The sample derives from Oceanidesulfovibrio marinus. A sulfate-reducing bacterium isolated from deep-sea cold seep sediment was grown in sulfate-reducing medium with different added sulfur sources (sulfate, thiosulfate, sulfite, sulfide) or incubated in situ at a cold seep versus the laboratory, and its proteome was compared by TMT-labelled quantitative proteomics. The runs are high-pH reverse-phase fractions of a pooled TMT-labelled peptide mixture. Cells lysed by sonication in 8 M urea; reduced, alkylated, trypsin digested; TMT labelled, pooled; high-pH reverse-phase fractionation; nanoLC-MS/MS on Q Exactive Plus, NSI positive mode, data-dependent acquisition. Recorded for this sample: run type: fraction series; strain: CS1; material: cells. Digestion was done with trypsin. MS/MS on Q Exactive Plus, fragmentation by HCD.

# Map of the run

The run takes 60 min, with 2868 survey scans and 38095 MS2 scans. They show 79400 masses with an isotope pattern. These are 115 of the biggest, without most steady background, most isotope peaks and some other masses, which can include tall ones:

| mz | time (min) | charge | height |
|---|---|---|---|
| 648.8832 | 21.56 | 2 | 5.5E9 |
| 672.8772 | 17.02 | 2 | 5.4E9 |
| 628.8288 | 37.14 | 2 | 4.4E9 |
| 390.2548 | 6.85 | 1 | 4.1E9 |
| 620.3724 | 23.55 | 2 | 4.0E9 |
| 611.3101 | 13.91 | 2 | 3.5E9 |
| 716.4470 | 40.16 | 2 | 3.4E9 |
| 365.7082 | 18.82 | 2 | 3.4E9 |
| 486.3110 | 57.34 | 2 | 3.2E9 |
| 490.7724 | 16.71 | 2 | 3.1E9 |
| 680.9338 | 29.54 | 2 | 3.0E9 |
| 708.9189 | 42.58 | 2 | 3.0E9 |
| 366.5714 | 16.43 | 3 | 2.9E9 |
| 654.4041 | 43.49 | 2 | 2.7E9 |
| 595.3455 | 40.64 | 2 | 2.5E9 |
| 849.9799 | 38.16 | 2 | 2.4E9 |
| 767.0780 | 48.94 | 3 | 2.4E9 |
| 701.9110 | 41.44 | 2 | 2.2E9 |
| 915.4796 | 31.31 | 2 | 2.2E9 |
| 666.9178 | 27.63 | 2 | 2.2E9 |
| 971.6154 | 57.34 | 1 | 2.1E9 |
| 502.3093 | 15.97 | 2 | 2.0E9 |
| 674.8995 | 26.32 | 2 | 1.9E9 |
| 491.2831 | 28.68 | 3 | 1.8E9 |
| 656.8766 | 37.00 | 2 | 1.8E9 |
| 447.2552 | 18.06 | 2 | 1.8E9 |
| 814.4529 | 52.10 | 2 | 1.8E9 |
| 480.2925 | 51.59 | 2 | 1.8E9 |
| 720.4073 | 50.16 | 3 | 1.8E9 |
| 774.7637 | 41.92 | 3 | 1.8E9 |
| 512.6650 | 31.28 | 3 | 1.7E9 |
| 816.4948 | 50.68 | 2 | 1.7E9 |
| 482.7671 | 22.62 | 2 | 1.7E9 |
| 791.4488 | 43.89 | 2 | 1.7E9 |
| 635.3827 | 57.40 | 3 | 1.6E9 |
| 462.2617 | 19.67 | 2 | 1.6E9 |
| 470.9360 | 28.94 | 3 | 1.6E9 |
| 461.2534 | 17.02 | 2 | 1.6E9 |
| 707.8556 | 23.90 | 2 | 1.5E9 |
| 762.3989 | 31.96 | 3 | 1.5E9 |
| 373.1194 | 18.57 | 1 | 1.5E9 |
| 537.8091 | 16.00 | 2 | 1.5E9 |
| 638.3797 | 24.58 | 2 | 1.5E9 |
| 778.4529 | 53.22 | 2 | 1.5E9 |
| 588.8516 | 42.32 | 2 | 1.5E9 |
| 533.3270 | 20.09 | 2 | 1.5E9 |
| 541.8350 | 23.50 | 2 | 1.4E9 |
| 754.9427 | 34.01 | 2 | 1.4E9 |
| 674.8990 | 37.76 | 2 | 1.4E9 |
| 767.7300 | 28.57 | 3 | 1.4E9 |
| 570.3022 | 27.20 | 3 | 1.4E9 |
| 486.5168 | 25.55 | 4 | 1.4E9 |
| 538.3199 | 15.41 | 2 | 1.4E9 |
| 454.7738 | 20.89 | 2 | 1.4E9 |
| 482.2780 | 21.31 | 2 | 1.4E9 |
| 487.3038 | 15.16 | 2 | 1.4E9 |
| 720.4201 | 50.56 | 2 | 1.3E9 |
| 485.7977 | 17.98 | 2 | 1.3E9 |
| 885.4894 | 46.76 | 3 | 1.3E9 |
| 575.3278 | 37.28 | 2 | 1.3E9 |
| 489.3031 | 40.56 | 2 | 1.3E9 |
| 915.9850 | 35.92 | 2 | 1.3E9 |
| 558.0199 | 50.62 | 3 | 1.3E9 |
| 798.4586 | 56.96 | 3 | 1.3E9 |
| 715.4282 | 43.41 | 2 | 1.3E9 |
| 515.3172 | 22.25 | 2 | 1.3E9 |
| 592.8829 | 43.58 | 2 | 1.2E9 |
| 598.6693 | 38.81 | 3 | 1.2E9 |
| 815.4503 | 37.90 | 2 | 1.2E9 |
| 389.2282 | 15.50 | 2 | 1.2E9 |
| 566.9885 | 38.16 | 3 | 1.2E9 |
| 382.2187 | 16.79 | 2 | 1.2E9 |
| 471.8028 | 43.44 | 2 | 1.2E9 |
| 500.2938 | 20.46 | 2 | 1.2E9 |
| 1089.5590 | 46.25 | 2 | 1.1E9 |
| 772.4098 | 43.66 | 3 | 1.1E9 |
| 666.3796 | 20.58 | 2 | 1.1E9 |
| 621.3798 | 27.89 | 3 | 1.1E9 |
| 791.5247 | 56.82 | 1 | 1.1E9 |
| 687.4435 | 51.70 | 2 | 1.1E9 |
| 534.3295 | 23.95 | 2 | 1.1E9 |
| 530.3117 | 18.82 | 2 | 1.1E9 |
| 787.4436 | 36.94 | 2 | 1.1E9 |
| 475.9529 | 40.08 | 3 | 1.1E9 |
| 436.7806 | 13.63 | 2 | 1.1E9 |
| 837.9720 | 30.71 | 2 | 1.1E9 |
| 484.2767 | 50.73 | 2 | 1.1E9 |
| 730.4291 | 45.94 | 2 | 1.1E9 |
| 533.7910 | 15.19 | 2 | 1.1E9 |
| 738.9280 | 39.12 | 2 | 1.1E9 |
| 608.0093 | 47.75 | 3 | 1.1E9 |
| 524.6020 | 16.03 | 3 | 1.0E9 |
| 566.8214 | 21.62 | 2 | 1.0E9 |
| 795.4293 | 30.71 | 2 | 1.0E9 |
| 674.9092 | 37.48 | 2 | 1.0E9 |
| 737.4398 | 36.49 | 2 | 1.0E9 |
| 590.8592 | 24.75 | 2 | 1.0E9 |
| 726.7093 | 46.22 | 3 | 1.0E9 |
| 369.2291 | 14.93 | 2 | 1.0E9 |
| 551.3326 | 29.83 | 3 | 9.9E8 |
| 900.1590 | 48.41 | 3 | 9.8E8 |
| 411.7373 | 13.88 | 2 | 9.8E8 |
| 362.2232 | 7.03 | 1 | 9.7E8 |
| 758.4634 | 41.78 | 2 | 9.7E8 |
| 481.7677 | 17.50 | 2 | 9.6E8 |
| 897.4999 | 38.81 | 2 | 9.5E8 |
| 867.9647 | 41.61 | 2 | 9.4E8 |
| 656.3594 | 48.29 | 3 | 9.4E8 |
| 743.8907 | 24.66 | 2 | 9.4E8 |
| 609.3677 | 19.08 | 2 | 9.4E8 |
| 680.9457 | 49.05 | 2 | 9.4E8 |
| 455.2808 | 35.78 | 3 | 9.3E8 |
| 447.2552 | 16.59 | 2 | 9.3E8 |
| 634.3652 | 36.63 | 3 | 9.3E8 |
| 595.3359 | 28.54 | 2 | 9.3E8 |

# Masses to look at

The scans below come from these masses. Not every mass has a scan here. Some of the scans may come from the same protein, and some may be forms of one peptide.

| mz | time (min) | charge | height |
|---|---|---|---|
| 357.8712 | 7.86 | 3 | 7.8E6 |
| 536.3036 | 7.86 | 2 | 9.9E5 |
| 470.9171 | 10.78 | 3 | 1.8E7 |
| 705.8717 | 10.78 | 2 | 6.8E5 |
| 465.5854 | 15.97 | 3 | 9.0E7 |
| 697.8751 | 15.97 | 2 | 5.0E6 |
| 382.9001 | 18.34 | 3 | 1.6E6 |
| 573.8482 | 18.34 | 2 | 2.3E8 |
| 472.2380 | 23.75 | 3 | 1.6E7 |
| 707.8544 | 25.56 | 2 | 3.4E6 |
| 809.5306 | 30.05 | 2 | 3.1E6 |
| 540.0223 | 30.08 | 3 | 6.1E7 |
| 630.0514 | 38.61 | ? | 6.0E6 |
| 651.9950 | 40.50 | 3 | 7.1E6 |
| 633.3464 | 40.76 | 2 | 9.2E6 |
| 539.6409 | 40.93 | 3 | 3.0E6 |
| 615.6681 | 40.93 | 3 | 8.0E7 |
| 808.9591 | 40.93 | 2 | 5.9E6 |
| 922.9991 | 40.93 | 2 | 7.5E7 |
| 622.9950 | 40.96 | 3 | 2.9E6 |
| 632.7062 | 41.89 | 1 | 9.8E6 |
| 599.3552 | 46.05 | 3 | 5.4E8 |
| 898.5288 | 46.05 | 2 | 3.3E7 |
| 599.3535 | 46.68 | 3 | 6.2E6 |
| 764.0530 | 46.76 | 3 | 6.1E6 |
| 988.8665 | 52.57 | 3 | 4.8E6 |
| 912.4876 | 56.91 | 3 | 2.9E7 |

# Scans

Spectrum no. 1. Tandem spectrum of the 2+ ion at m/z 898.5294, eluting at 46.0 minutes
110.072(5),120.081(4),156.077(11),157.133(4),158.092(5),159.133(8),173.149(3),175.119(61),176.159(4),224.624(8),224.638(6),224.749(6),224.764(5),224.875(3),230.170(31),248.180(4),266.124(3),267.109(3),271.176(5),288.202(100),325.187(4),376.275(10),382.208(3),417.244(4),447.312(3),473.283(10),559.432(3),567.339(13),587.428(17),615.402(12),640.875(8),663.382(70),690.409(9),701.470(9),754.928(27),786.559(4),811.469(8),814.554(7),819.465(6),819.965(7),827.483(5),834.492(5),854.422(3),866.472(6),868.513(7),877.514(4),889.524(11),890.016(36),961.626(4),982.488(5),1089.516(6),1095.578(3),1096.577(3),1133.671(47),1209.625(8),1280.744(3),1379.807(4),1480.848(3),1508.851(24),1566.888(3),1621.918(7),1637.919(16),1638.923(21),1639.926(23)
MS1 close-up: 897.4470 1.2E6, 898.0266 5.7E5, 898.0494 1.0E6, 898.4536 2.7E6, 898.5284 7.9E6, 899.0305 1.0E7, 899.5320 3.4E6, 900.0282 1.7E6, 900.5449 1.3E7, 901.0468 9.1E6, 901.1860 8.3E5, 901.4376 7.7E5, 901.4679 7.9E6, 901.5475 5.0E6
Peptide call: (+229.16)-K(+229.16)NIFGDFVEIR
Chance of being right: 99%
Annotated peaks: 288.202 (y2), 663.382 (y5), 175.119 (y1), 1133.671 (b6), 890.016 (p-NH3++), 230.170 (intact tag), 754.928 (b9++), 1508.851 (b9), 587.428 (b1), 567.339 (b6++), 889.524 (p-H2O++), 690.409 (b8++), 701.470 (b2), 1209.625 (y10), 811.469 (b10++), 640.875 (b7++), 814.554 (b3), 158.092 (y1-NH3), 271.176 (y2-NH3), 1379.807 (b8), 786.559 (a3), 417.244 (y3), 120.081 (immonium F), 961.626 (b4), 1280.744 (b7), 559.432 (a1), 1096.577 (y9 isotope), 1095.578 (y9), 1480.848 (a9)

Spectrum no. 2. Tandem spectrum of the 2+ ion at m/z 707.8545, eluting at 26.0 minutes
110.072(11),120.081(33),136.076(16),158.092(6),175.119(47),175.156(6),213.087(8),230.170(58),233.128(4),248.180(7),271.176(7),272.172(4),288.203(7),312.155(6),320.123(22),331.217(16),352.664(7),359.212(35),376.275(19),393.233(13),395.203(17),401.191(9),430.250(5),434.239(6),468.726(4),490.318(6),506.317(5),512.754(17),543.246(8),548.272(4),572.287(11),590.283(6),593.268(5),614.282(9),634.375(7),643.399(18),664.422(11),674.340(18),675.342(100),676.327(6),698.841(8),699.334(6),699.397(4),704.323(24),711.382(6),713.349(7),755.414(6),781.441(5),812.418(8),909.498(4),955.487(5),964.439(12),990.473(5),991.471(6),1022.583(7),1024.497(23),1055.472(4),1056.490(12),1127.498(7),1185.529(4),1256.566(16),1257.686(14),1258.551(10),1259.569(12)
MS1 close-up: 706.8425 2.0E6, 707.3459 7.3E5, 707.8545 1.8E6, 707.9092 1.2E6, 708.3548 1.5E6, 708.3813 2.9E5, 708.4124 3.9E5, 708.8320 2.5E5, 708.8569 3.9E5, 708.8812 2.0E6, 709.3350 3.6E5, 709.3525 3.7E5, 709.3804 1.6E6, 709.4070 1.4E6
Peptide call: (+229.16)-EAC(+57.02)NPYYLR
Chance of being right: 99%
Annotated peaks: 230.170 (intact tag), 175.119 (y1), 359.212 (b1), 704.323 (b4), 136.076 (immonium Y), 331.217 (a1), 1056.490 (y8), 964.439 (b6), 698.841 (p-H2O++), 1127.498 (b7), 288.203 (y2), 271.176 (y2-NH3), 676.327 (a4), 699.334 (p-NH3++), 158.092 (y1-NH3), 590.283 (b3), 711.382 (y5), 434.239 (y3-NH3), 430.250 (b2)

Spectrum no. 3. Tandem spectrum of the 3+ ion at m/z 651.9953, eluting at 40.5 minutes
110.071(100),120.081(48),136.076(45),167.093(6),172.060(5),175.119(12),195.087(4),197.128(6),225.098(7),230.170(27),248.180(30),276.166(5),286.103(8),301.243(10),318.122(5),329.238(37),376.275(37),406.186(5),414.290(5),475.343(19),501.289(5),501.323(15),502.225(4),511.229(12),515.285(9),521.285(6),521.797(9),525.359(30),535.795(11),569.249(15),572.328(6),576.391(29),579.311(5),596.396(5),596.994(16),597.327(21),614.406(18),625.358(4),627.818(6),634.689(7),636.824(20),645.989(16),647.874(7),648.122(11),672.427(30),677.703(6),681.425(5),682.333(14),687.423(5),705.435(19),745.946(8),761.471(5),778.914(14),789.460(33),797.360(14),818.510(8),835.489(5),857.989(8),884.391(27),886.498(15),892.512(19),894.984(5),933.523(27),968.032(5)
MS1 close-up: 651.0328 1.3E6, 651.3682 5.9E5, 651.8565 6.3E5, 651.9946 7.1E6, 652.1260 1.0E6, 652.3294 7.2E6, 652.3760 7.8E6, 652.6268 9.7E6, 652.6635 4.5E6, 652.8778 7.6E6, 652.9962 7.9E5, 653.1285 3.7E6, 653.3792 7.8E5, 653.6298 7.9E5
Peptide call: (+229.16)-ALSIFGDHSDIYAC(+57.02)R
Chance of being right: 99%
Annotated peaks: 110.071 (immonium H), 120.081 (immonium F), 136.076 (immonium Y), 933.523 (b7), 230.170 (intact tag), 884.391 (y7), 636.824 (b10++), 614.406 (b4), 645.989 (p-H2O+++), 501.323 (b3), 569.249 (y4), 682.333 (y5), 797.360 (y6), 175.119 (y1), 511.229 (y8++), 535.795 (b8++), 225.098 (internal HS), 627.818 (b10-H2O++), 414.290 (b2), 318.122 (y2-NH3), 579.311 (b9++), 761.471 (b5), 406.186 (y3), 596.396 (b4-H2O), 502.225 (y8-H2O++)

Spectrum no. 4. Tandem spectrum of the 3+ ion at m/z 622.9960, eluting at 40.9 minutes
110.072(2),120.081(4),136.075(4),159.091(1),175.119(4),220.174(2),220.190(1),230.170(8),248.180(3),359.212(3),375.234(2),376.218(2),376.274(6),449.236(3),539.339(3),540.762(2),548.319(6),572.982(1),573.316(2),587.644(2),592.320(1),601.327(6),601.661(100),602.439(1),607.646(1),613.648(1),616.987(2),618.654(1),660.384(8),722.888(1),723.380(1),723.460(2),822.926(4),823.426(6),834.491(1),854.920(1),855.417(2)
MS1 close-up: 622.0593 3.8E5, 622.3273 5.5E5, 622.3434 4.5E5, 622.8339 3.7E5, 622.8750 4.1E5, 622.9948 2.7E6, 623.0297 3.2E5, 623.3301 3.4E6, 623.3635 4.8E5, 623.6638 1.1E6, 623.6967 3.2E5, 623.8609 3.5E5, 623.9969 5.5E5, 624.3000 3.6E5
Peptide call: (+229.16)-EFSPGM(+15.99)VEAIYK(+229.16) with a sodium ion in place of a proton (+21.982 Da) (unlocalised)
Chance of being right: 35%
Other contenders: anything else (65%)
Annotated peaks: 601.661 (p-CH4SO+++), 230.170 (intact tag), 376.274 (y1), 120.081 (immonium F), 136.075 (immonium Y), 539.339 (y2), 359.212 (b1), 723.460 (y4), 616.987 (p-H2O+++)

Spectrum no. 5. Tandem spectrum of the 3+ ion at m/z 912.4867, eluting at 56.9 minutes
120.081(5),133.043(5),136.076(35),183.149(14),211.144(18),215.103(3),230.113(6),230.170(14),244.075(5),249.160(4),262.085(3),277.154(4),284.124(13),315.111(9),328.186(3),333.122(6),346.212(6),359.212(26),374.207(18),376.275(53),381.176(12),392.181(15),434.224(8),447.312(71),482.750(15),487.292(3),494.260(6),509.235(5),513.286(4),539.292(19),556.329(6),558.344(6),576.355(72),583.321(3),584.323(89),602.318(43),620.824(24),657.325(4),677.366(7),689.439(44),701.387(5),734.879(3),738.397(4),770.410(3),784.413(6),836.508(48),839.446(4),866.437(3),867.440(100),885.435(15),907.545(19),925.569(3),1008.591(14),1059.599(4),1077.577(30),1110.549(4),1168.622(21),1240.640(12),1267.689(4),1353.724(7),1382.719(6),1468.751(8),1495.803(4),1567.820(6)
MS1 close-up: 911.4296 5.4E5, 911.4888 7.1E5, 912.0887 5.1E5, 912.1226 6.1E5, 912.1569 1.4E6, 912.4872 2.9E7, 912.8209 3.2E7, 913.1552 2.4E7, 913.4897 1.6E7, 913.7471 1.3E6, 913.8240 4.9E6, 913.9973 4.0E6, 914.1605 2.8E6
Peptide call: (+229.16)-EPGAPGEPLYLDVC(+57.02)TAFLEAK(+229.16)
Chance of being right: 99%
Annotated peaks: 867.440 (b7), 584.323 (b4), 576.355 (y3), 447.312 (y2), 376.275 (y1), 836.508 (y5), 689.439 (y4), 602.318 (internal PLYLD), 136.076 (immonium Y), 1077.577 (b9), 359.212 (b1), 1168.622 (y8), 907.545 (y6), 374.207 (internal PLY), 211.144 (internal PL), 392.181 (internal YLD), 183.149 (internal PL-CO), 230.170 (intact tag), 1008.591 (y7), 284.124 (internal PGE), 381.176 (internal PGEP), 1240.640 (b10), 315.111 (internal C(+57.02)TA-H2O), 1468.751 (b12), 1353.724 (b11), 1382.719 (y10), 333.122 (internal C(+57.02)TA), 556.329 (a4), 558.344 (y3-H2O), 494.260 (internal PGEPL), 1567.820 (b13), 244.075 (internal C(+57.02)T-H2O), 120.081 (immonium F), 509.235 (internal PGAPGE), 133.043 (immonium C(cam)), 701.387 (internal PLYLDV), 657.325 (internal PGEPLY), 738.397 (b6), 839.446 (a7), 1267.689 (y9), 513.286 (b3), 1495.803 (y11), 277.154 (internal LY), 249.160 (internal LY-CO), 487.292 (internal PLYL), 215.103 (internal DV), 262.085 (internal C(+57.02)T), 328.186 (internal LDV)

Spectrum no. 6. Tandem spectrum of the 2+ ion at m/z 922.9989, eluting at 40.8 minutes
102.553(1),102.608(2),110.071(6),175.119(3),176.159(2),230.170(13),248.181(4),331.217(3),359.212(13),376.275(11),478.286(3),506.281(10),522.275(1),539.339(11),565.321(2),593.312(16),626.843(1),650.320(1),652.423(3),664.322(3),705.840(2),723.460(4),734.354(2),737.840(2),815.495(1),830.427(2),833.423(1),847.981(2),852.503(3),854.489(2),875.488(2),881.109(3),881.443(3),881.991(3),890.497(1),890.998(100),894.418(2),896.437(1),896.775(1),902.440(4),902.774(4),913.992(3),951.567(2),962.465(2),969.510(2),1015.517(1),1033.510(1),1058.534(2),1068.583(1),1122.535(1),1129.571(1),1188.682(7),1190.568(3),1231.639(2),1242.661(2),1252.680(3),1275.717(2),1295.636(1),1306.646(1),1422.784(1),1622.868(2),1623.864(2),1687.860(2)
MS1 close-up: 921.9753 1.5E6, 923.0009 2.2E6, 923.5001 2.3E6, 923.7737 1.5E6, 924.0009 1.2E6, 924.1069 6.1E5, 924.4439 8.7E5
Peptide call: (+229.16)-EFSPGM(+15.99)VEAIYK(+229.16)
Chance of being right: 99%
Annotated peaks: 890.998 (p-CH4SO++), 593.312 (b3), 230.170 (intact tag), 359.212 (b1), 539.339 (y2), 376.275 (y1), 506.281 (b2), 1188.682 (y9-CH4SO), 723.460 (y4), 331.217 (a1), 478.286 (a2), 652.423 (y3), 1252.680 (y9), 852.503 (y5), 913.992 (p-H2O++), 565.321 (a3), 830.427 (b6-CH4SO), 951.567 (y6), 1242.661 (b10-CH4SO), 1058.534 (b8-CH4SO), 894.418 (b6), 1275.717 (y10-CH4SO), 1306.646 (b10), 1122.535 (b8), 1422.784 (y11-CH4SO), 1129.571 (b9-CH4SO), 626.843 (y9++)
Probably co-isolated: (+229.16)-EYPDVELDHM(+15.99)YVDNAAM(+15.99)QLVR (3+), giving 175.119 (y1), 522.275 (b2), 734.354 (b4), 833.423 (b5), 962.465 (b6), 1033.510 (y9), 1295.636 (y11)

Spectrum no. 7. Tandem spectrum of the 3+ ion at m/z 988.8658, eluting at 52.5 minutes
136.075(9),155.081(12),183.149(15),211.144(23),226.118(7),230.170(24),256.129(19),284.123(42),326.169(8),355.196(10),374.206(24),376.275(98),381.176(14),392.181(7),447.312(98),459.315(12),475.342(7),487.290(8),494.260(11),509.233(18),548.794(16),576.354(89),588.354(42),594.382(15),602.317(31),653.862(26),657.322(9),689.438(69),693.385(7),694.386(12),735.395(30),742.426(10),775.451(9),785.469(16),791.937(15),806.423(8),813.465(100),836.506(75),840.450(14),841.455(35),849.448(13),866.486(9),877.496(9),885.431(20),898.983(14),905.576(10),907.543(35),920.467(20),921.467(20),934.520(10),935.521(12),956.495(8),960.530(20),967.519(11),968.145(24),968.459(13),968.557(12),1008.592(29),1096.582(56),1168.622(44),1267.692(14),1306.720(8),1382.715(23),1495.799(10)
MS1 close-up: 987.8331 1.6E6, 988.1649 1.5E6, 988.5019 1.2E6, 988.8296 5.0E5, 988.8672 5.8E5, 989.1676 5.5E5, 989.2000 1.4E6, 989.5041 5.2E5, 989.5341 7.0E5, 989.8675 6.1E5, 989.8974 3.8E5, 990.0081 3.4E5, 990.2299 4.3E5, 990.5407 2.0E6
Compared with scan 5, the neutral mass is about 229.14 Da heavier. Recurring here: scan 5's y4, y5, y6, y7, y8, y9, y10 and y11. Moved by the same mass: scan 5's b1 to 588.354 (b3 here), b3 to 742.426 (b5 here), b4 to 813.465 (b6 here), b7 to 1096.582 (b9 here), b9 to 1306.720 (b11 here).
Peptide call: TK(+229.16)EPGAPGEPLYLDVC(+57.02)TAFLEAK(+229.16)
Chance of being right: 98%
Annotated peaks: 813.465 (b6), 376.275 (y1), 447.312 (y2), 576.354 (y3), 836.506 (y5), 689.438 (y4), 1096.582 (b9), 1168.622 (y8), 284.123 (internal EPG), 588.354 (b3), 907.543 (y6), 602.317 (internal PLYLD), 735.395 (b12++), 1008.592 (y7), 653.862 (b11++), 230.170 (intact tag), 374.206 (internal PLY), 1382.715 (y10), 211.144 (internal PL), 509.233 (internal PGAPGE), 785.469 (a6), 548.794 (b9++), 791.937 (b13++), 183.149 (internal PL-CO), 840.450 (b14-H2O++), 381.176 (internal PGEP), 1267.692 (y9), 898.983 (b15++), 849.448 (b14++), 155.081 (internal PG), 459.315 (b2), 494.260 (internal PGEPL), 1495.799 (y11), 742.426 (b5), 136.075 (immonium Y), 657.322 (internal PGEPLY), 1306.720 (b11), 487.290 (internal PLYL), 392.181 (internal YLD), 226.118 (internal PGA)

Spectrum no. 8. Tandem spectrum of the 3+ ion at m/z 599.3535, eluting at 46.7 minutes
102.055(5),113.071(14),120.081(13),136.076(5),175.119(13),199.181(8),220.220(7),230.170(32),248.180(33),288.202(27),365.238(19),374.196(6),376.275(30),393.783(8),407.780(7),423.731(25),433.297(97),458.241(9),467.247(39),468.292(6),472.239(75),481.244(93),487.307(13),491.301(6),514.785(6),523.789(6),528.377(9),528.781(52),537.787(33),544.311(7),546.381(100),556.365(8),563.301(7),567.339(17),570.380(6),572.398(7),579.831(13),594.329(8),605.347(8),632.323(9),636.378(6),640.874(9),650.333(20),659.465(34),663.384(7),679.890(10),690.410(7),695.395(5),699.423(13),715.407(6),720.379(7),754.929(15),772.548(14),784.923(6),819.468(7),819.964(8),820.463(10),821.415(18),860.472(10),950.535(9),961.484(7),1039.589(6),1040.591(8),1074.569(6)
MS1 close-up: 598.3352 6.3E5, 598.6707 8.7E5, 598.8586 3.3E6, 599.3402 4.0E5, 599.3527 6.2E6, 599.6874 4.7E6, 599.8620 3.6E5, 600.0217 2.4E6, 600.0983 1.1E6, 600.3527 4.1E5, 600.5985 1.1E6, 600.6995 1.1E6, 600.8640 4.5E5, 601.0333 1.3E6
The same neutral mass as scan 1, at another charge. Recurring here: scan 1's b6++, b7++, b8++, b9++, y1, y2 and y5.
Peptide call: (+229.16)-K(+229.16)NIFGDFVEIR
Chance of being right: 90%
Annotated peaks: 230.170 (intact tag), 288.202 (y2), 567.339 (b6++), 754.929 (b9++), 175.119 (y1), 120.081 (immonium F), 640.874 (b7++), 407.780 (b3++), 663.384 (y5), 690.410 (b8++), 102.055 (immonium E)

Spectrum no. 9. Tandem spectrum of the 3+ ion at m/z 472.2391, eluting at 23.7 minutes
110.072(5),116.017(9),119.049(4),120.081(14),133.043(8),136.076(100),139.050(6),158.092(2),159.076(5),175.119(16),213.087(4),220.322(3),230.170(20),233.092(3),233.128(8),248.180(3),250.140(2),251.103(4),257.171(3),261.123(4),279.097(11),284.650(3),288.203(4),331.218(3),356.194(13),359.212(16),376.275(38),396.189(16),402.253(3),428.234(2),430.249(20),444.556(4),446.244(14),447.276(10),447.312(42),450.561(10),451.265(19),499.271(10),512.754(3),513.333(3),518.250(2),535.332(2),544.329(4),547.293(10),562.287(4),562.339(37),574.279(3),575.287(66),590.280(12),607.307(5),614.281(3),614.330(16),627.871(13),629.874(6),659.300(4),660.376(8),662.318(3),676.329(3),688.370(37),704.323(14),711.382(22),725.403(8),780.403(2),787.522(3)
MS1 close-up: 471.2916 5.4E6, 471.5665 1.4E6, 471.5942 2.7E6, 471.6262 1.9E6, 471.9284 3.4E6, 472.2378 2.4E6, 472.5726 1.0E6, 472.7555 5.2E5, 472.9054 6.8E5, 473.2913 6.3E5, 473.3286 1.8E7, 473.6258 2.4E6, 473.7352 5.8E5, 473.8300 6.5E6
Same neutral mass as scan 2, at another charge, but 2 min earlier. Recurring here: scan 2's b1, b2, b3, b4, y1, y2 and y5.
Peptide call: (+229.16)-EAC(+57.02)NPYYLR
Chance of being right: 99%
Annotated peaks: 136.076 (immonium Y), 711.382 (y5), 430.249 (b2), 230.170 (intact tag), 451.265 (y3), 359.212 (b1), 175.119 (y1), 614.330 (y4), 704.323 (b4), 356.194 (y5++), 590.280 (b3), 133.043 (immonium C(cam)), 288.203 (y2), 562.287 (a3), 676.329 (a4), 331.218 (a1), 402.253 (a2), 158.092 (y1-NH3)
Probably co-isolated: (+229.16)-ESEIYDAK(+229.16) (3+), giving 376.275 (y1), 446.244 (b2), 447.312 (y2), 562.339 (y3), 575.287 (b3), 688.370 (b4), 725.403 (y4)

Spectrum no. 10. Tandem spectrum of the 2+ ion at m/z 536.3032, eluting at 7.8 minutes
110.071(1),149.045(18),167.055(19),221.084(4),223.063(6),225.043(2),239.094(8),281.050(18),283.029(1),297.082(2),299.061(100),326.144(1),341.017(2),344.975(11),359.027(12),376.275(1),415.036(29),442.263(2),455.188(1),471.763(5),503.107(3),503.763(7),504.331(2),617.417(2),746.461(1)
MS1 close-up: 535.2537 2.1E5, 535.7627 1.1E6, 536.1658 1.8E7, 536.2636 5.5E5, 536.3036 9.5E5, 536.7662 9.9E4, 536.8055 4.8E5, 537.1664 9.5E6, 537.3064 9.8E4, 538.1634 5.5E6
Peptide call: TSHEIQK(+229.16)
Chance of being right: 90%
Annotated peaks: 617.417 (y3), 504.331 (y2), 442.263 (y5++), 110.071 (immonium H), 455.188 (b4), 326.144 (b3), 746.461 (y4), 376.275 (y1)

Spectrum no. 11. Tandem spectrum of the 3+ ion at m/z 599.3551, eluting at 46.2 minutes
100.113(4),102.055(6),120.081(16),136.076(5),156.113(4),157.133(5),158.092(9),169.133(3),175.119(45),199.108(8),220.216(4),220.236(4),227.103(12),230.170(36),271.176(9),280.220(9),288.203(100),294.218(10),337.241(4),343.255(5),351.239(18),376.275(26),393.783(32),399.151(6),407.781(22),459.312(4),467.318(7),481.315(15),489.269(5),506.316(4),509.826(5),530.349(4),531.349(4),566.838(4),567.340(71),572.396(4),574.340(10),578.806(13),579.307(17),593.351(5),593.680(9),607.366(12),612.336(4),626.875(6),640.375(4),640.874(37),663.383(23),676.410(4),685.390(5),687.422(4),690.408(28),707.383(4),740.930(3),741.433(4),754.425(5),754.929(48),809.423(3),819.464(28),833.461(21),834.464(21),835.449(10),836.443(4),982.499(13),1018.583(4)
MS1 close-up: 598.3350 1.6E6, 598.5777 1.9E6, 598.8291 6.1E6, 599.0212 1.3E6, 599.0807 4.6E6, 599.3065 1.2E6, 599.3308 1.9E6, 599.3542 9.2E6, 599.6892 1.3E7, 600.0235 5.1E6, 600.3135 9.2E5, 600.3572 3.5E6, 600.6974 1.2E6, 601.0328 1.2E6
Same neutral mass as scan 1, at another charge and at about the same time. The peaks in common include scan 1's b6++, b7++, b8++, b9++, y1, y2 and y5.
Peptide call: (+229.16)-K(+229.16)NIFGDFVEIR
Chance of being right: 99%
Annotated peaks: 288.203 (y2), 567.340 (b6++), 754.929 (b9++), 175.119 (y1), 640.874 (b7++), 230.170 (intact tag), 690.408 (b8++), 663.383 (y5), 407.781 (b3++), 351.239 (b2++), 120.081 (immonium F), 481.315 (b4++), 982.499 (y8), 294.218 (b1++), 593.680 (p-NH3+++), 271.176 (y2-NH3), 158.092 (y1-NH3), 102.055 (immonium E), 593.351 (p-H2O+++), 509.826 (b5++), 489.269 (internal FVEI)

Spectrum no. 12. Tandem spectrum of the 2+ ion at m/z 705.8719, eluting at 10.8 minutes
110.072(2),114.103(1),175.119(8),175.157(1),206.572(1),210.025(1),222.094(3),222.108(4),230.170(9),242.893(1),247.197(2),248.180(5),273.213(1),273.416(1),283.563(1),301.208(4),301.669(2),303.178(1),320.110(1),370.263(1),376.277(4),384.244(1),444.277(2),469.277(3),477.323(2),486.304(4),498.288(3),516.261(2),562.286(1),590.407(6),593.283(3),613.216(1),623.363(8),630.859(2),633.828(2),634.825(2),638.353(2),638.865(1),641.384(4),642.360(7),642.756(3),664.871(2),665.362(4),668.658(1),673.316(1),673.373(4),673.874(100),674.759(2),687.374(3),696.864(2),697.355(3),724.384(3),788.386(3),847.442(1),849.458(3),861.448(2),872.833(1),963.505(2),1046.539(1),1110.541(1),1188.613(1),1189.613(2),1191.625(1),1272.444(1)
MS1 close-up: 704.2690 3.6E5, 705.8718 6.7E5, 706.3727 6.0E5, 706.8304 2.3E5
Peptide call: (+229.16)-AM(+15.99)NPEHPTIR
Chance of being right: 99%
Annotated peaks: 673.874 (p-CH4SO++), 230.170 (intact tag), 175.119 (y1), 623.363 (y5), 486.304 (y4), 301.208 (b1), 697.355 (p-NH3++), 788.386 (b5), 498.288 (b3-CH4SO), 724.384 (b5-CH4SO), 849.458 (y7), 469.277 (y4-NH3), 861.448 (b6-CH4SO), 110.072 (immonium H), 696.864 (p-H2O++), 963.505 (y8), 384.244 (b2-CH4SO), 1110.541 (y9), 1046.539 (y9-CH4SO), 303.178 (y5-H2O++), 273.213 (a1), 562.286 (b3)

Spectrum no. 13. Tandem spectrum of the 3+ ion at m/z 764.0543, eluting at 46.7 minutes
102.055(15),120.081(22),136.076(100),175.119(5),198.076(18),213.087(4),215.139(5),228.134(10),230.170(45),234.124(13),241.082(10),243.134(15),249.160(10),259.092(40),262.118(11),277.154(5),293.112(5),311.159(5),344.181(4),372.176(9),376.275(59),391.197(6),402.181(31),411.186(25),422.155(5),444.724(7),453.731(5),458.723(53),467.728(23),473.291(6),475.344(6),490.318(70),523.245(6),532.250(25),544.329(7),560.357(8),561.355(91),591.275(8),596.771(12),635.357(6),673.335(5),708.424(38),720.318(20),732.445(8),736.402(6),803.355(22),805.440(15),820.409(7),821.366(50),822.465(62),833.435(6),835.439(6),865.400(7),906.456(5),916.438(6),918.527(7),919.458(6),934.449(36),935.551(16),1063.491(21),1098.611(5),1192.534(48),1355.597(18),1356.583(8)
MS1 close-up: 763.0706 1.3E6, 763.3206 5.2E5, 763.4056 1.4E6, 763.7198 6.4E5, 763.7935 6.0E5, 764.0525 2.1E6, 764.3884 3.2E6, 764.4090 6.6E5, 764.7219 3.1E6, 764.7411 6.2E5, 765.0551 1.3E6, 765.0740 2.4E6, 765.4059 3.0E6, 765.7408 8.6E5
Peptide call: (+229.16)-GSGC(+57.02)ETIEEYINFANK(+229.16)
Chance of being right: 99%
Annotated peaks: 136.076 (immonium Y), 561.355 (y3), 490.318 (y2), 822.465 (y5), 376.275 (y1), 821.366 (b6), 1192.534 (b9), 230.170 (intact tag), 259.092 (internal EE), 708.424 (y4), 934.449 (b7), 803.355 (b6-H2O), 120.081 (immonium F), 1063.491 (b8), 720.318 (b5), 1355.597 (b10), 935.551 (y6), 102.055 (immonium E), 243.134 (internal IE), 805.440 (y5-NH3), 234.124 (internal NF-CO), 262.118 (internal NF), 241.082 (internal EE-H2O), 249.160 (internal YI-CO), 228.134 (internal IN), 372.176 (internal IEE), 591.275 (b4), 918.527 (y6-NH3), 544.329 (y3-NH3), 473.291 (y2-NH3), 391.197 (internal YIN), 916.438 (b7-H2O), 422.155 (internal EEY), 906.456 (a7), 293.112 (internal EY), 1098.611 (y7), 277.154 (internal YI), 215.139 (internal TI), 344.181 (internal ETI)

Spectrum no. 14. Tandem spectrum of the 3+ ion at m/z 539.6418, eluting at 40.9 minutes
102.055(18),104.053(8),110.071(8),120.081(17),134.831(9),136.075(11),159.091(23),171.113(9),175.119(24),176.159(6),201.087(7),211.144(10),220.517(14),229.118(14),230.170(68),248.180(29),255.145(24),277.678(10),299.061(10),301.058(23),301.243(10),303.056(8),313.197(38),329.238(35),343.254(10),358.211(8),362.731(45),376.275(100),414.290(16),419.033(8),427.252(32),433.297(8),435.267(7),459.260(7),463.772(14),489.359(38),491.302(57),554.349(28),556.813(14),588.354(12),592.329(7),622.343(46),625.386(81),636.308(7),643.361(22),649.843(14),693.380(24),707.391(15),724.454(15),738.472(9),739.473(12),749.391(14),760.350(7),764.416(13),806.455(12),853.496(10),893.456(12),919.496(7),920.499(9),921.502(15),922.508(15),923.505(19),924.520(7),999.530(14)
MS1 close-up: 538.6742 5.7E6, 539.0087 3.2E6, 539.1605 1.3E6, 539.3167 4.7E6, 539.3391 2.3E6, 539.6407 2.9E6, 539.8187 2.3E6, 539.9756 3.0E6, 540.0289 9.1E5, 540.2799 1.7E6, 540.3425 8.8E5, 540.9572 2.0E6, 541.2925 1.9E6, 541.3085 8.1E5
Peptide call: (+229.16)-VPQAVQ(+0.98)AAMDK(+229.16)
Chance of being right: 99%
Annotated peaks: 376.275 (y1), 625.386 (b4), 230.170 (intact tag), 491.302 (y2), 622.343 (y3), 329.238 (b1), 554.349 (b3), 693.380 (y4), 724.454 (b5), 764.416 (y5), 893.456 (y6), 853.496 (b6), 301.243 (a1), 104.053 (immonium M)

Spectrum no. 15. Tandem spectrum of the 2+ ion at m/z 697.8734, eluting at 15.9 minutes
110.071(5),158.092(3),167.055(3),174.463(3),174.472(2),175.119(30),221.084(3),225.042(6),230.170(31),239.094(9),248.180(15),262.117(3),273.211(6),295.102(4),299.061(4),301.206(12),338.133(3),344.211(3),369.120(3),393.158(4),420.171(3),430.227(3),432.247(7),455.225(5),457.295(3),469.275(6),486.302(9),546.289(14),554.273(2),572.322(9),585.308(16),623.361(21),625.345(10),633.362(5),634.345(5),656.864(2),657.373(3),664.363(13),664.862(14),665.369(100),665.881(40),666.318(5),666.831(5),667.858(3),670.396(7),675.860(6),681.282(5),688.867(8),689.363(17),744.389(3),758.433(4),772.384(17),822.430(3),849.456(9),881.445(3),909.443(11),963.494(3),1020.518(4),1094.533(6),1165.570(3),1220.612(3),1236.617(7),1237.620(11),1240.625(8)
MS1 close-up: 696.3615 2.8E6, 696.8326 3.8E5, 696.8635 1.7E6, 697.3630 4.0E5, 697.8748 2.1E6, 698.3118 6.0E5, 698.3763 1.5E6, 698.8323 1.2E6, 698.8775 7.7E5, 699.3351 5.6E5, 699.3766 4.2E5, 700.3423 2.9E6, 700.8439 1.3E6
Compared with scan 12, this peptide measures about 16.00 Da lighter. The peaks in common include that scan's b1, y1, y4, y5, y7 and y8. Moved by the same mass: scan 12's b3 to 546.289, b5 to 772.384, y9 to 1094.533.
Peptide call: (+229.16)-AMNPEHPTIR
Chance of being right: 99%
Annotated peaks: 230.170 (intact tag), 175.119 (y1), 623.361 (y5), 689.363 (p-NH3++), 772.384 (b5), 546.289 (b3), 301.206 (b1), 909.443 (b6), 849.456 (y7), 486.302 (y4), 688.867 (p-H2O++), 432.247 (b2), 469.275 (y4-NH3), 1094.533 (y9), 273.211 (a1), 110.071 (immonium H), 455.225 (b6++), 963.494 (y8), 881.445 (a6), 744.389 (a5), 158.092 (y1-NH3), 554.273 (b8++)

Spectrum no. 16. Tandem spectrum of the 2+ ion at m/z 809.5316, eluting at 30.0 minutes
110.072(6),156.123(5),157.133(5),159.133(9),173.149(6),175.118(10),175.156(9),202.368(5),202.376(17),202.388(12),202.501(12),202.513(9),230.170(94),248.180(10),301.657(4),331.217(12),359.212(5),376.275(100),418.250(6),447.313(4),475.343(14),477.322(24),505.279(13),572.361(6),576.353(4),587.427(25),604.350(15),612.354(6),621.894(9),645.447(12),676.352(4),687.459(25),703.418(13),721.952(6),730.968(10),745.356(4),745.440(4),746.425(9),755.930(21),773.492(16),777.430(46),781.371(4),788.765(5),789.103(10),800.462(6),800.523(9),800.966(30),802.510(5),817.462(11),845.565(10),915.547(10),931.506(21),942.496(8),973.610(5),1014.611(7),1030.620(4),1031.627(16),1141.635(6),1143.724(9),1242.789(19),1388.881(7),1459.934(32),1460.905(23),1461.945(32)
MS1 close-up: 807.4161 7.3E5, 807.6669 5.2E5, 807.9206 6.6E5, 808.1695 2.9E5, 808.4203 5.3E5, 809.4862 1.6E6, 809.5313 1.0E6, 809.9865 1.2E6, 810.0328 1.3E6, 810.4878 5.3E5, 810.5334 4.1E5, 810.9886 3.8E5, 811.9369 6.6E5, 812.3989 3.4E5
Peptide call: (+229.16)-K(+229.16)GESLGLVK(+229.16)
Chance of being right: 99%
Annotated peaks: 376.275 (y1), 230.170 (intact tag), 587.427 (b1), 1242.789 (b8), 773.492 (b3), 1031.627 (y8), 475.343 (y2), 645.447 (y4), 845.565 (y6), 800.523 (p-H2O++), 621.894 (b8++), 1014.611 (y8-NH3), 572.361 (b7++), 973.610 (b5), 1030.620 (b6)

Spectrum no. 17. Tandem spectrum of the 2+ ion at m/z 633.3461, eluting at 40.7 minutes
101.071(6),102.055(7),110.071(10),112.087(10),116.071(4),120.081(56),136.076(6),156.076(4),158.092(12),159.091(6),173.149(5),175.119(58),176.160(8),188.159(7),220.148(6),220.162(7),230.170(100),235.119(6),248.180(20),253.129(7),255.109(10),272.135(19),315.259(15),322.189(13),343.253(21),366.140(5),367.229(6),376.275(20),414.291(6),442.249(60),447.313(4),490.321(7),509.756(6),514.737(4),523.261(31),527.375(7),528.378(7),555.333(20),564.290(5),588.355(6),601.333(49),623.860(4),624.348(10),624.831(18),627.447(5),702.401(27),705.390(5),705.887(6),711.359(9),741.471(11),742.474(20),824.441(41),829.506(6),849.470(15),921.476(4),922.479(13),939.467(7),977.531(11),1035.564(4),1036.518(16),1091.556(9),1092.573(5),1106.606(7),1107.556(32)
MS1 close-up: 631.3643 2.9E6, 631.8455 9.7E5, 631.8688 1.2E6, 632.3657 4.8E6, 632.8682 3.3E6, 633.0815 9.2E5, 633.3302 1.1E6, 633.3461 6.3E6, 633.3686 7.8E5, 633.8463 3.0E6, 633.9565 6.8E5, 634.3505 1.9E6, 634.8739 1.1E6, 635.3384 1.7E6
Peptide call: (+229.16)-PDIFFQNR
Chance of being right: 99%
Annotated peaks: 230.170 (intact tag), 442.249 (b2), 175.119 (y1), 120.081 (immonium F), 824.441 (y6), 702.401 (b4), 555.333 (b3), 272.135 (y2-NH3), 624.831 (p-NH3++), 849.470 (b5), 158.092 (y1-NH3), 977.531 (b6), 112.087 (immonium R-NH3), 711.359 (y5), 939.467 (y7), 101.071 (immonium Q), 564.290 (y4)

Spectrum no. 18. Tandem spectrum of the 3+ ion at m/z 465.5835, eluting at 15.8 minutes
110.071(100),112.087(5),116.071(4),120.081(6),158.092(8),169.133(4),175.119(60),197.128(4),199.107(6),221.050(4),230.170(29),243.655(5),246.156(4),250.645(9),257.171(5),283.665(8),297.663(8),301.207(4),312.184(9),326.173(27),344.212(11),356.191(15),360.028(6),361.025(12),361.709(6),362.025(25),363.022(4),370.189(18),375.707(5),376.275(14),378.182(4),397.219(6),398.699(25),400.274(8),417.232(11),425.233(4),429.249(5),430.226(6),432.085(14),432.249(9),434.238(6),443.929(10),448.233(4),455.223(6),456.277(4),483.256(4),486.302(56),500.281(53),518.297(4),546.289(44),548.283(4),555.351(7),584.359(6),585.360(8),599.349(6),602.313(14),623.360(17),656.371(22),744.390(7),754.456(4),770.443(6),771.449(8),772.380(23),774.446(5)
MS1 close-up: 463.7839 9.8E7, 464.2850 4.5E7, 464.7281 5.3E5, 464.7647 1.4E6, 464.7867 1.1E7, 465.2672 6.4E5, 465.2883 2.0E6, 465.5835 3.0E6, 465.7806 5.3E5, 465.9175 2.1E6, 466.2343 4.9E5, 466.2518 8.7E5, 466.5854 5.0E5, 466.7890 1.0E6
The same neutral mass as scan 15, at another charge and at about the same time. The peaks in common include that scan's b1, b2, b3, b5, b6++, y1, y4 and y5.
Peptide call: (+229.16)-AMNPEHPTIR
Chance of being right: 90%
Annotated peaks: 110.071 (immonium H), 175.119 (y1), 486.302 (y4), 546.289 (b3), 230.170 (intact tag), 772.380 (b5), 623.360 (y5), 312.184 (y5++), 432.249 (b2), 158.092 (y1-NH3), 744.390 (a5), 199.107 (internal PT), 455.223 (b6++), 243.655 (y4++), 112.087 (immonium R-NH3), 301.207 (b1), 518.297 (a3), 425.233 (y7++)

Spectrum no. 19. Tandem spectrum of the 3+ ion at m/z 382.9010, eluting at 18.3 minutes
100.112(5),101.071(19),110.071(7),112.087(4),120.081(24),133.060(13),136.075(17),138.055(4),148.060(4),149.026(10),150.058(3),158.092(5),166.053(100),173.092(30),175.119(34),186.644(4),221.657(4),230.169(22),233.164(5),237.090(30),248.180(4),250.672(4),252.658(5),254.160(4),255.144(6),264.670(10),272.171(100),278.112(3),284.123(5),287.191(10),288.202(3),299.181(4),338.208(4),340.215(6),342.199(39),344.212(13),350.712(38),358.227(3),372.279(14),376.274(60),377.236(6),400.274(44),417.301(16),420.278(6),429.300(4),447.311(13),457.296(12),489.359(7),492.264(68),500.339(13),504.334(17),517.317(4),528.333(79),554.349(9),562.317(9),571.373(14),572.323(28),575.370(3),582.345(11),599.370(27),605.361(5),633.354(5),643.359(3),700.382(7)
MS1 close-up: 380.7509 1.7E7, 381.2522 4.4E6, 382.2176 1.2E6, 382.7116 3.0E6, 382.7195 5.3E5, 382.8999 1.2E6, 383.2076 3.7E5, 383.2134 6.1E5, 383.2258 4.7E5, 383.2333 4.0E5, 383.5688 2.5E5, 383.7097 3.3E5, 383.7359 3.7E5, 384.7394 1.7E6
Peptide call: (+229.16)-NLDAGAK(+229.16)
Chance of being right: 90%
Annotated peaks: 376.274 (y1), 572.323 (b3), 230.169 (intact tag), 504.334 (y3), 447.311 (y2), 344.212 (b1), 457.296 (b2), 700.382 (b5), 429.300 (a2), 575.370 (y4), 643.359 (b4)

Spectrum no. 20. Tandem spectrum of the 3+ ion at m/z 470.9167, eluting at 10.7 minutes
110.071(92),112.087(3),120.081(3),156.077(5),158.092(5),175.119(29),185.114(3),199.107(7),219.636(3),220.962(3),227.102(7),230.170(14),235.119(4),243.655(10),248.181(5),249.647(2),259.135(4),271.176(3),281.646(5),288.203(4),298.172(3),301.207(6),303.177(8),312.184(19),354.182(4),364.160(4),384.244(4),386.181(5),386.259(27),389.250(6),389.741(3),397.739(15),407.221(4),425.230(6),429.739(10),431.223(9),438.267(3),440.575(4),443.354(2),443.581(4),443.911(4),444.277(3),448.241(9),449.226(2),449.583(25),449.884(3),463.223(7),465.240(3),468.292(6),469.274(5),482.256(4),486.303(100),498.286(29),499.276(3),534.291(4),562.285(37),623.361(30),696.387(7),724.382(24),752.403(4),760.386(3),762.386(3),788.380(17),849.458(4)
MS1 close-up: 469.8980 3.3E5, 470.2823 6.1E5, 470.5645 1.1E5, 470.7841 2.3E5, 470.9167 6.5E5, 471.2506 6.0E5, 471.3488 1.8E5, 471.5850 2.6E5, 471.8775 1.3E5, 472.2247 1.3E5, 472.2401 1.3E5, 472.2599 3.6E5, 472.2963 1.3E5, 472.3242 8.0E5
The same neutral mass as scan 12, in a different charge state and at about the same time. Recurring here: that scan's b1, b3, b5, y1, y4, y5 and y7.
Peptide call: (+229.16)-AM(+15.99)NPEHPTIR
Chance of being right: 99%
Annotated peaks: 486.303 (y4), 110.071 (immonium H), 562.285 (b3), 623.361 (y5), 175.119 (y1), 498.286 (b3-CH4SO), 449.583 (p-CH4SO+++), 724.382 (b5-CH4SO), 312.184 (y5++), 788.380 (b5), 230.170 (intact tag), 243.655 (y4++), 448.241 (b2), 303.177 (y5-H2O++), 199.107 (internal PT), 463.223 (b6++), 227.102 (internal PE), 301.207 (b1), 468.292 (y4-H2O), 389.250 (y3), 425.230 (y7++), 469.274 (y4-NH3), 158.092 (y1-NH3), 288.203 (y2), 384.244 (b2-CH4SO), 534.291 (a3), 752.403 (y6), 235.119 (internal HP), 849.458 (y7), 482.256 (y8++), 364.160 (internal PEH), 760.386 (a5), 271.176 (y2-NH3), 112.087 (immonium R-NH3), 465.240 (p-NH3+++)

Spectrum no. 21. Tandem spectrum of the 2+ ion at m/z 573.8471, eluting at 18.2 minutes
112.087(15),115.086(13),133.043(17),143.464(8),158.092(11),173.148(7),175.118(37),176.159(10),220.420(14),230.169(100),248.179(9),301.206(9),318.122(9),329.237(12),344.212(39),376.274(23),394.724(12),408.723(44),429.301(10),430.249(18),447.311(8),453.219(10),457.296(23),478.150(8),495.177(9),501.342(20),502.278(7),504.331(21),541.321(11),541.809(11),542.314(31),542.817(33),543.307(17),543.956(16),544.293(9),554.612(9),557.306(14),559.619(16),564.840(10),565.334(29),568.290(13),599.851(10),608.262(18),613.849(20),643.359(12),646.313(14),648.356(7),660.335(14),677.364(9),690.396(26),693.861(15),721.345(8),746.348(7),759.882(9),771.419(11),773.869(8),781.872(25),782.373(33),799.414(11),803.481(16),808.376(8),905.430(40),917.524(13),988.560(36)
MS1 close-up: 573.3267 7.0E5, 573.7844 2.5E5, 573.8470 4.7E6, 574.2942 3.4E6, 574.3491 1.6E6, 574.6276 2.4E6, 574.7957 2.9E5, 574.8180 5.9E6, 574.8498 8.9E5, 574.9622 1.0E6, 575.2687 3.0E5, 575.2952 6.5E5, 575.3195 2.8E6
The same neutral mass as scan 19, at another charge and at about the same time. Shared peaks include scan 19's b1, b2, b4, y1, y2 and y3.
Peptide call: (+229.16)-NLDAGAK(+229.16)
Chance of being right: 99%
Annotated peaks: 230.169 (intact tag), 344.212 (b1), 565.334 (p-NH3++), 690.396 (y5), 376.274 (y1), 457.296 (b2), 504.331 (y3), 803.481 (y6), 643.359 (b4), 771.419 (b6), 564.840 (p-H2O++), 429.301 (a2), 447.311 (y2)

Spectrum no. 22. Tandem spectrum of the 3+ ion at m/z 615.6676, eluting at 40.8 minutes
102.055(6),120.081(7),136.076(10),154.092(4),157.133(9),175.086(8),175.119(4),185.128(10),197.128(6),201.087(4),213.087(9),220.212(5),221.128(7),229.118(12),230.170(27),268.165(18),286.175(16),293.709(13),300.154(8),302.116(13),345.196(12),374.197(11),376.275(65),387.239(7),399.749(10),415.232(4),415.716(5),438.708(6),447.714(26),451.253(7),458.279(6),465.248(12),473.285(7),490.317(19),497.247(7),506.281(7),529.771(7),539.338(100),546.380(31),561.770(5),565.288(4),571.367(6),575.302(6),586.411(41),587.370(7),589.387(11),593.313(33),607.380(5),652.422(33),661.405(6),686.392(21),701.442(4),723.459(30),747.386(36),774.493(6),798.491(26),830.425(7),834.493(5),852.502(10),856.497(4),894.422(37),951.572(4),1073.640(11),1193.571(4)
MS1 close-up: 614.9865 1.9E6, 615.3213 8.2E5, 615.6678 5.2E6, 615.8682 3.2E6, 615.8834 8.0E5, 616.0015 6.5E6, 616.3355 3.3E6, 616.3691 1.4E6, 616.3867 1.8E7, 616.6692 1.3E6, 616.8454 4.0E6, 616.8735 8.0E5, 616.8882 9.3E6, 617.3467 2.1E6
Same neutral mass as scan 6, at another charge and at about the same time. Recurring here: that scan's b3, b6, y1, y2, y3, y4, y5 and y6.
Peptide call: (+229.16)-EFSPGM(+15.99)VEAIYK(+229.16)
Chance of being right: 99%
Annotated peaks: 539.338 (y2), 376.275 (y1), 894.422 (b6), 747.386 (b5), 593.313 (b3), 652.422 (y3), 723.459 (y4), 230.170 (intact tag), 302.116 (internal PGM(+15.99)), 229.118 (internal VE), 852.502 (y5), 185.128 (internal AI), 136.076 (immonium Y), 157.133 (internal AI-CO), 300.154 (internal VEA), 830.425 (b6-CH4SO), 506.281 (b2), 120.081 (immonium F), 575.302 (b3-H2O), 102.055 (immonium E), 834.493 (y5-H2O), 1193.571 (b9), 951.572 (y6), 201.087 (internal EA)

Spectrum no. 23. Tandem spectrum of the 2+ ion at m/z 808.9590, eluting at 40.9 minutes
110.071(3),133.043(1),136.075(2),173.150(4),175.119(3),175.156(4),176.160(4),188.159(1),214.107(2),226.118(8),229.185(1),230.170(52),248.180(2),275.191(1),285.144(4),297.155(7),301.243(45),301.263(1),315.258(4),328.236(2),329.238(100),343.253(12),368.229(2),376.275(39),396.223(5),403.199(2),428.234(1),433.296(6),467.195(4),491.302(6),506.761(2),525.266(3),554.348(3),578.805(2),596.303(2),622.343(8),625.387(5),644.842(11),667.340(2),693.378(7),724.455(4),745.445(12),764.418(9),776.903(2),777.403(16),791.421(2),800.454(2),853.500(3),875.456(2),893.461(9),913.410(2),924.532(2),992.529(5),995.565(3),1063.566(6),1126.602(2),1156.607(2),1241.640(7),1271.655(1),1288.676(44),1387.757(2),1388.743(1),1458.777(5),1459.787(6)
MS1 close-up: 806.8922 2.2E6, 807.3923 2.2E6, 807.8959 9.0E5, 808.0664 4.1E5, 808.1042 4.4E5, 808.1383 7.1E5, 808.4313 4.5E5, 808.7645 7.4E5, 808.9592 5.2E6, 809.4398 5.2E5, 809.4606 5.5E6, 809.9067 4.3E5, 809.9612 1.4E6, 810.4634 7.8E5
Same neutral mass as scan 14, at another charge and at about the same time. Recurring here: that scan's b5, b6, y1, y2, y3, y4, y5 and y6.
Peptide call: (+229.16)-VPQAVQ(+0.98)AAMDK(+229.16)
Chance of being right: 99%
Annotated peaks: 329.238 (b1), 230.170 (intact tag), 301.243 (a1), 1288.676 (y10), 376.275 (y1), 644.842 (y10++), 893.461 (y6), 764.418 (y5), 226.118 (internal PQ), 622.343 (y3), 297.155 (internal PQA), 1241.640 (b10), 693.378 (y4), 1063.566 (y8), 491.302 (y2), 625.387 (b4), 992.529 (y7), 396.223 (internal PQAV), 724.455 (b5), 853.500 (b6), 525.266 (internal PQAVQ(+0.98)), 554.348 (b3), 995.565 (b8), 924.532 (b7), 596.303 (internal PQAVQ(+0.98)A), 1126.602 (b9), 875.456 (y6-H2O), 1271.655 (y10-NH3)

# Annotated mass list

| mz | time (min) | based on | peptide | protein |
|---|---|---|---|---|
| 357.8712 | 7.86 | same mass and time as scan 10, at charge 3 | TSHEIQK(+229.16) | nifJ |
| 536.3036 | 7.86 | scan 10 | TSHEIQK(+229.16) | nifJ |
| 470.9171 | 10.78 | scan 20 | (+229.16)-AM(+15.99)NPEHPTIR | nifJ |
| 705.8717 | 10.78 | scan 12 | (+229.16)-AM(+15.99)NPEHPTIR | nifJ |
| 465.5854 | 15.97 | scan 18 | (+229.16)-AMNPEHPTIR | nifJ |
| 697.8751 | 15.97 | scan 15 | (+229.16)-AMNPEHPTIR | nifJ |
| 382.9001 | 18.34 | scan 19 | (+229.16)-NLDAGAK(+229.16) | nifJ |
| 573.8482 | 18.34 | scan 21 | (+229.16)-NLDAGAK(+229.16) | nifJ |
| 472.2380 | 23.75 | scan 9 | (+229.16)-EAC(+57.02)NPYYLR | nifJ |
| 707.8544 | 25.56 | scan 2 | (+229.16)-EAC(+57.02)NPYYLR | nifJ |
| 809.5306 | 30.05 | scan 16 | (+229.16)-K(+229.16)GESLGLVK(+229.16) | nifJ |
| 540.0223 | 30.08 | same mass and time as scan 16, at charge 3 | (+229.16)-K(+229.16)GESLGLVK(+229.16) | nifJ |
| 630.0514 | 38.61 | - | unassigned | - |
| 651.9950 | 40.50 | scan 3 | (+229.16)-ALSIFGDHSDIYAC(+57.02)R | nifJ |
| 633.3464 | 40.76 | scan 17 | (+229.16)-PDIFFQNR | nifJ |
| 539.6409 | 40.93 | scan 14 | (+229.16)-VPQAVQ(+0.98)AAMDK(+229.16) | nifJ |
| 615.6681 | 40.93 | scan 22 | (+229.16)-EFSPGM(+15.99)VEAIYK(+229.16) | nifJ |
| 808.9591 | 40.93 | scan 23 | (+229.16)-VPQAVQ(+0.98)AAMDK(+229.16) | nifJ |
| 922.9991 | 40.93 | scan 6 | (+229.16)-EFSPGM(+15.99)VEAIYK(+229.16) | nifJ |
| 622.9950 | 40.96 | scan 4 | (+229.16)-EFSPGM(+15.99)VEAIYK(+229.16) + a sodium ion in place of a proton (+21.982 Da) (site open) (only a guess) | nifJ, if the peptide is right |
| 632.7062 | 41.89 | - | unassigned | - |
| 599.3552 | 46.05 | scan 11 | (+229.16)-K(+229.16)NIFGDFVEIR | nifJ |
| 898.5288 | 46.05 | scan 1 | (+229.16)-K(+229.16)NIFGDFVEIR | nifJ |
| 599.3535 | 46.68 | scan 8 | (+229.16)-K(+229.16)NIFGDFVEIR | nifJ |
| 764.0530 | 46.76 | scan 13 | (+229.16)-GSGC(+57.02)ETIEEYINFANK(+229.16) | nifJ |
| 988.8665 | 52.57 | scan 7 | TK(+229.16)EPGAPGEPLYLDVC(+57.02)TAFLEAK(+229.16) | nifJ |
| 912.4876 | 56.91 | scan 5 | (+229.16)-EPGAPGEPLYLDVC(+57.02)TAFLEAK(+229.16) | nifJ |

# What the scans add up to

- Scans 1, 2, 3, 5, 6, 7, 8, 9, 10, 11, 12, 13, 14, 15, 16, 17, 18, 19, 20, 21, 22 and 23: 13 peptides of Pyruvate:ferredoxin oxidoreductase (nifJ, A0ABX6NC80). These scans cover residues 49-59, 120-134, 176-182, 207-216, 222-249, 277-301, 330-352 and 368-386 of its 1219 residues. Scan 4 may belong here too.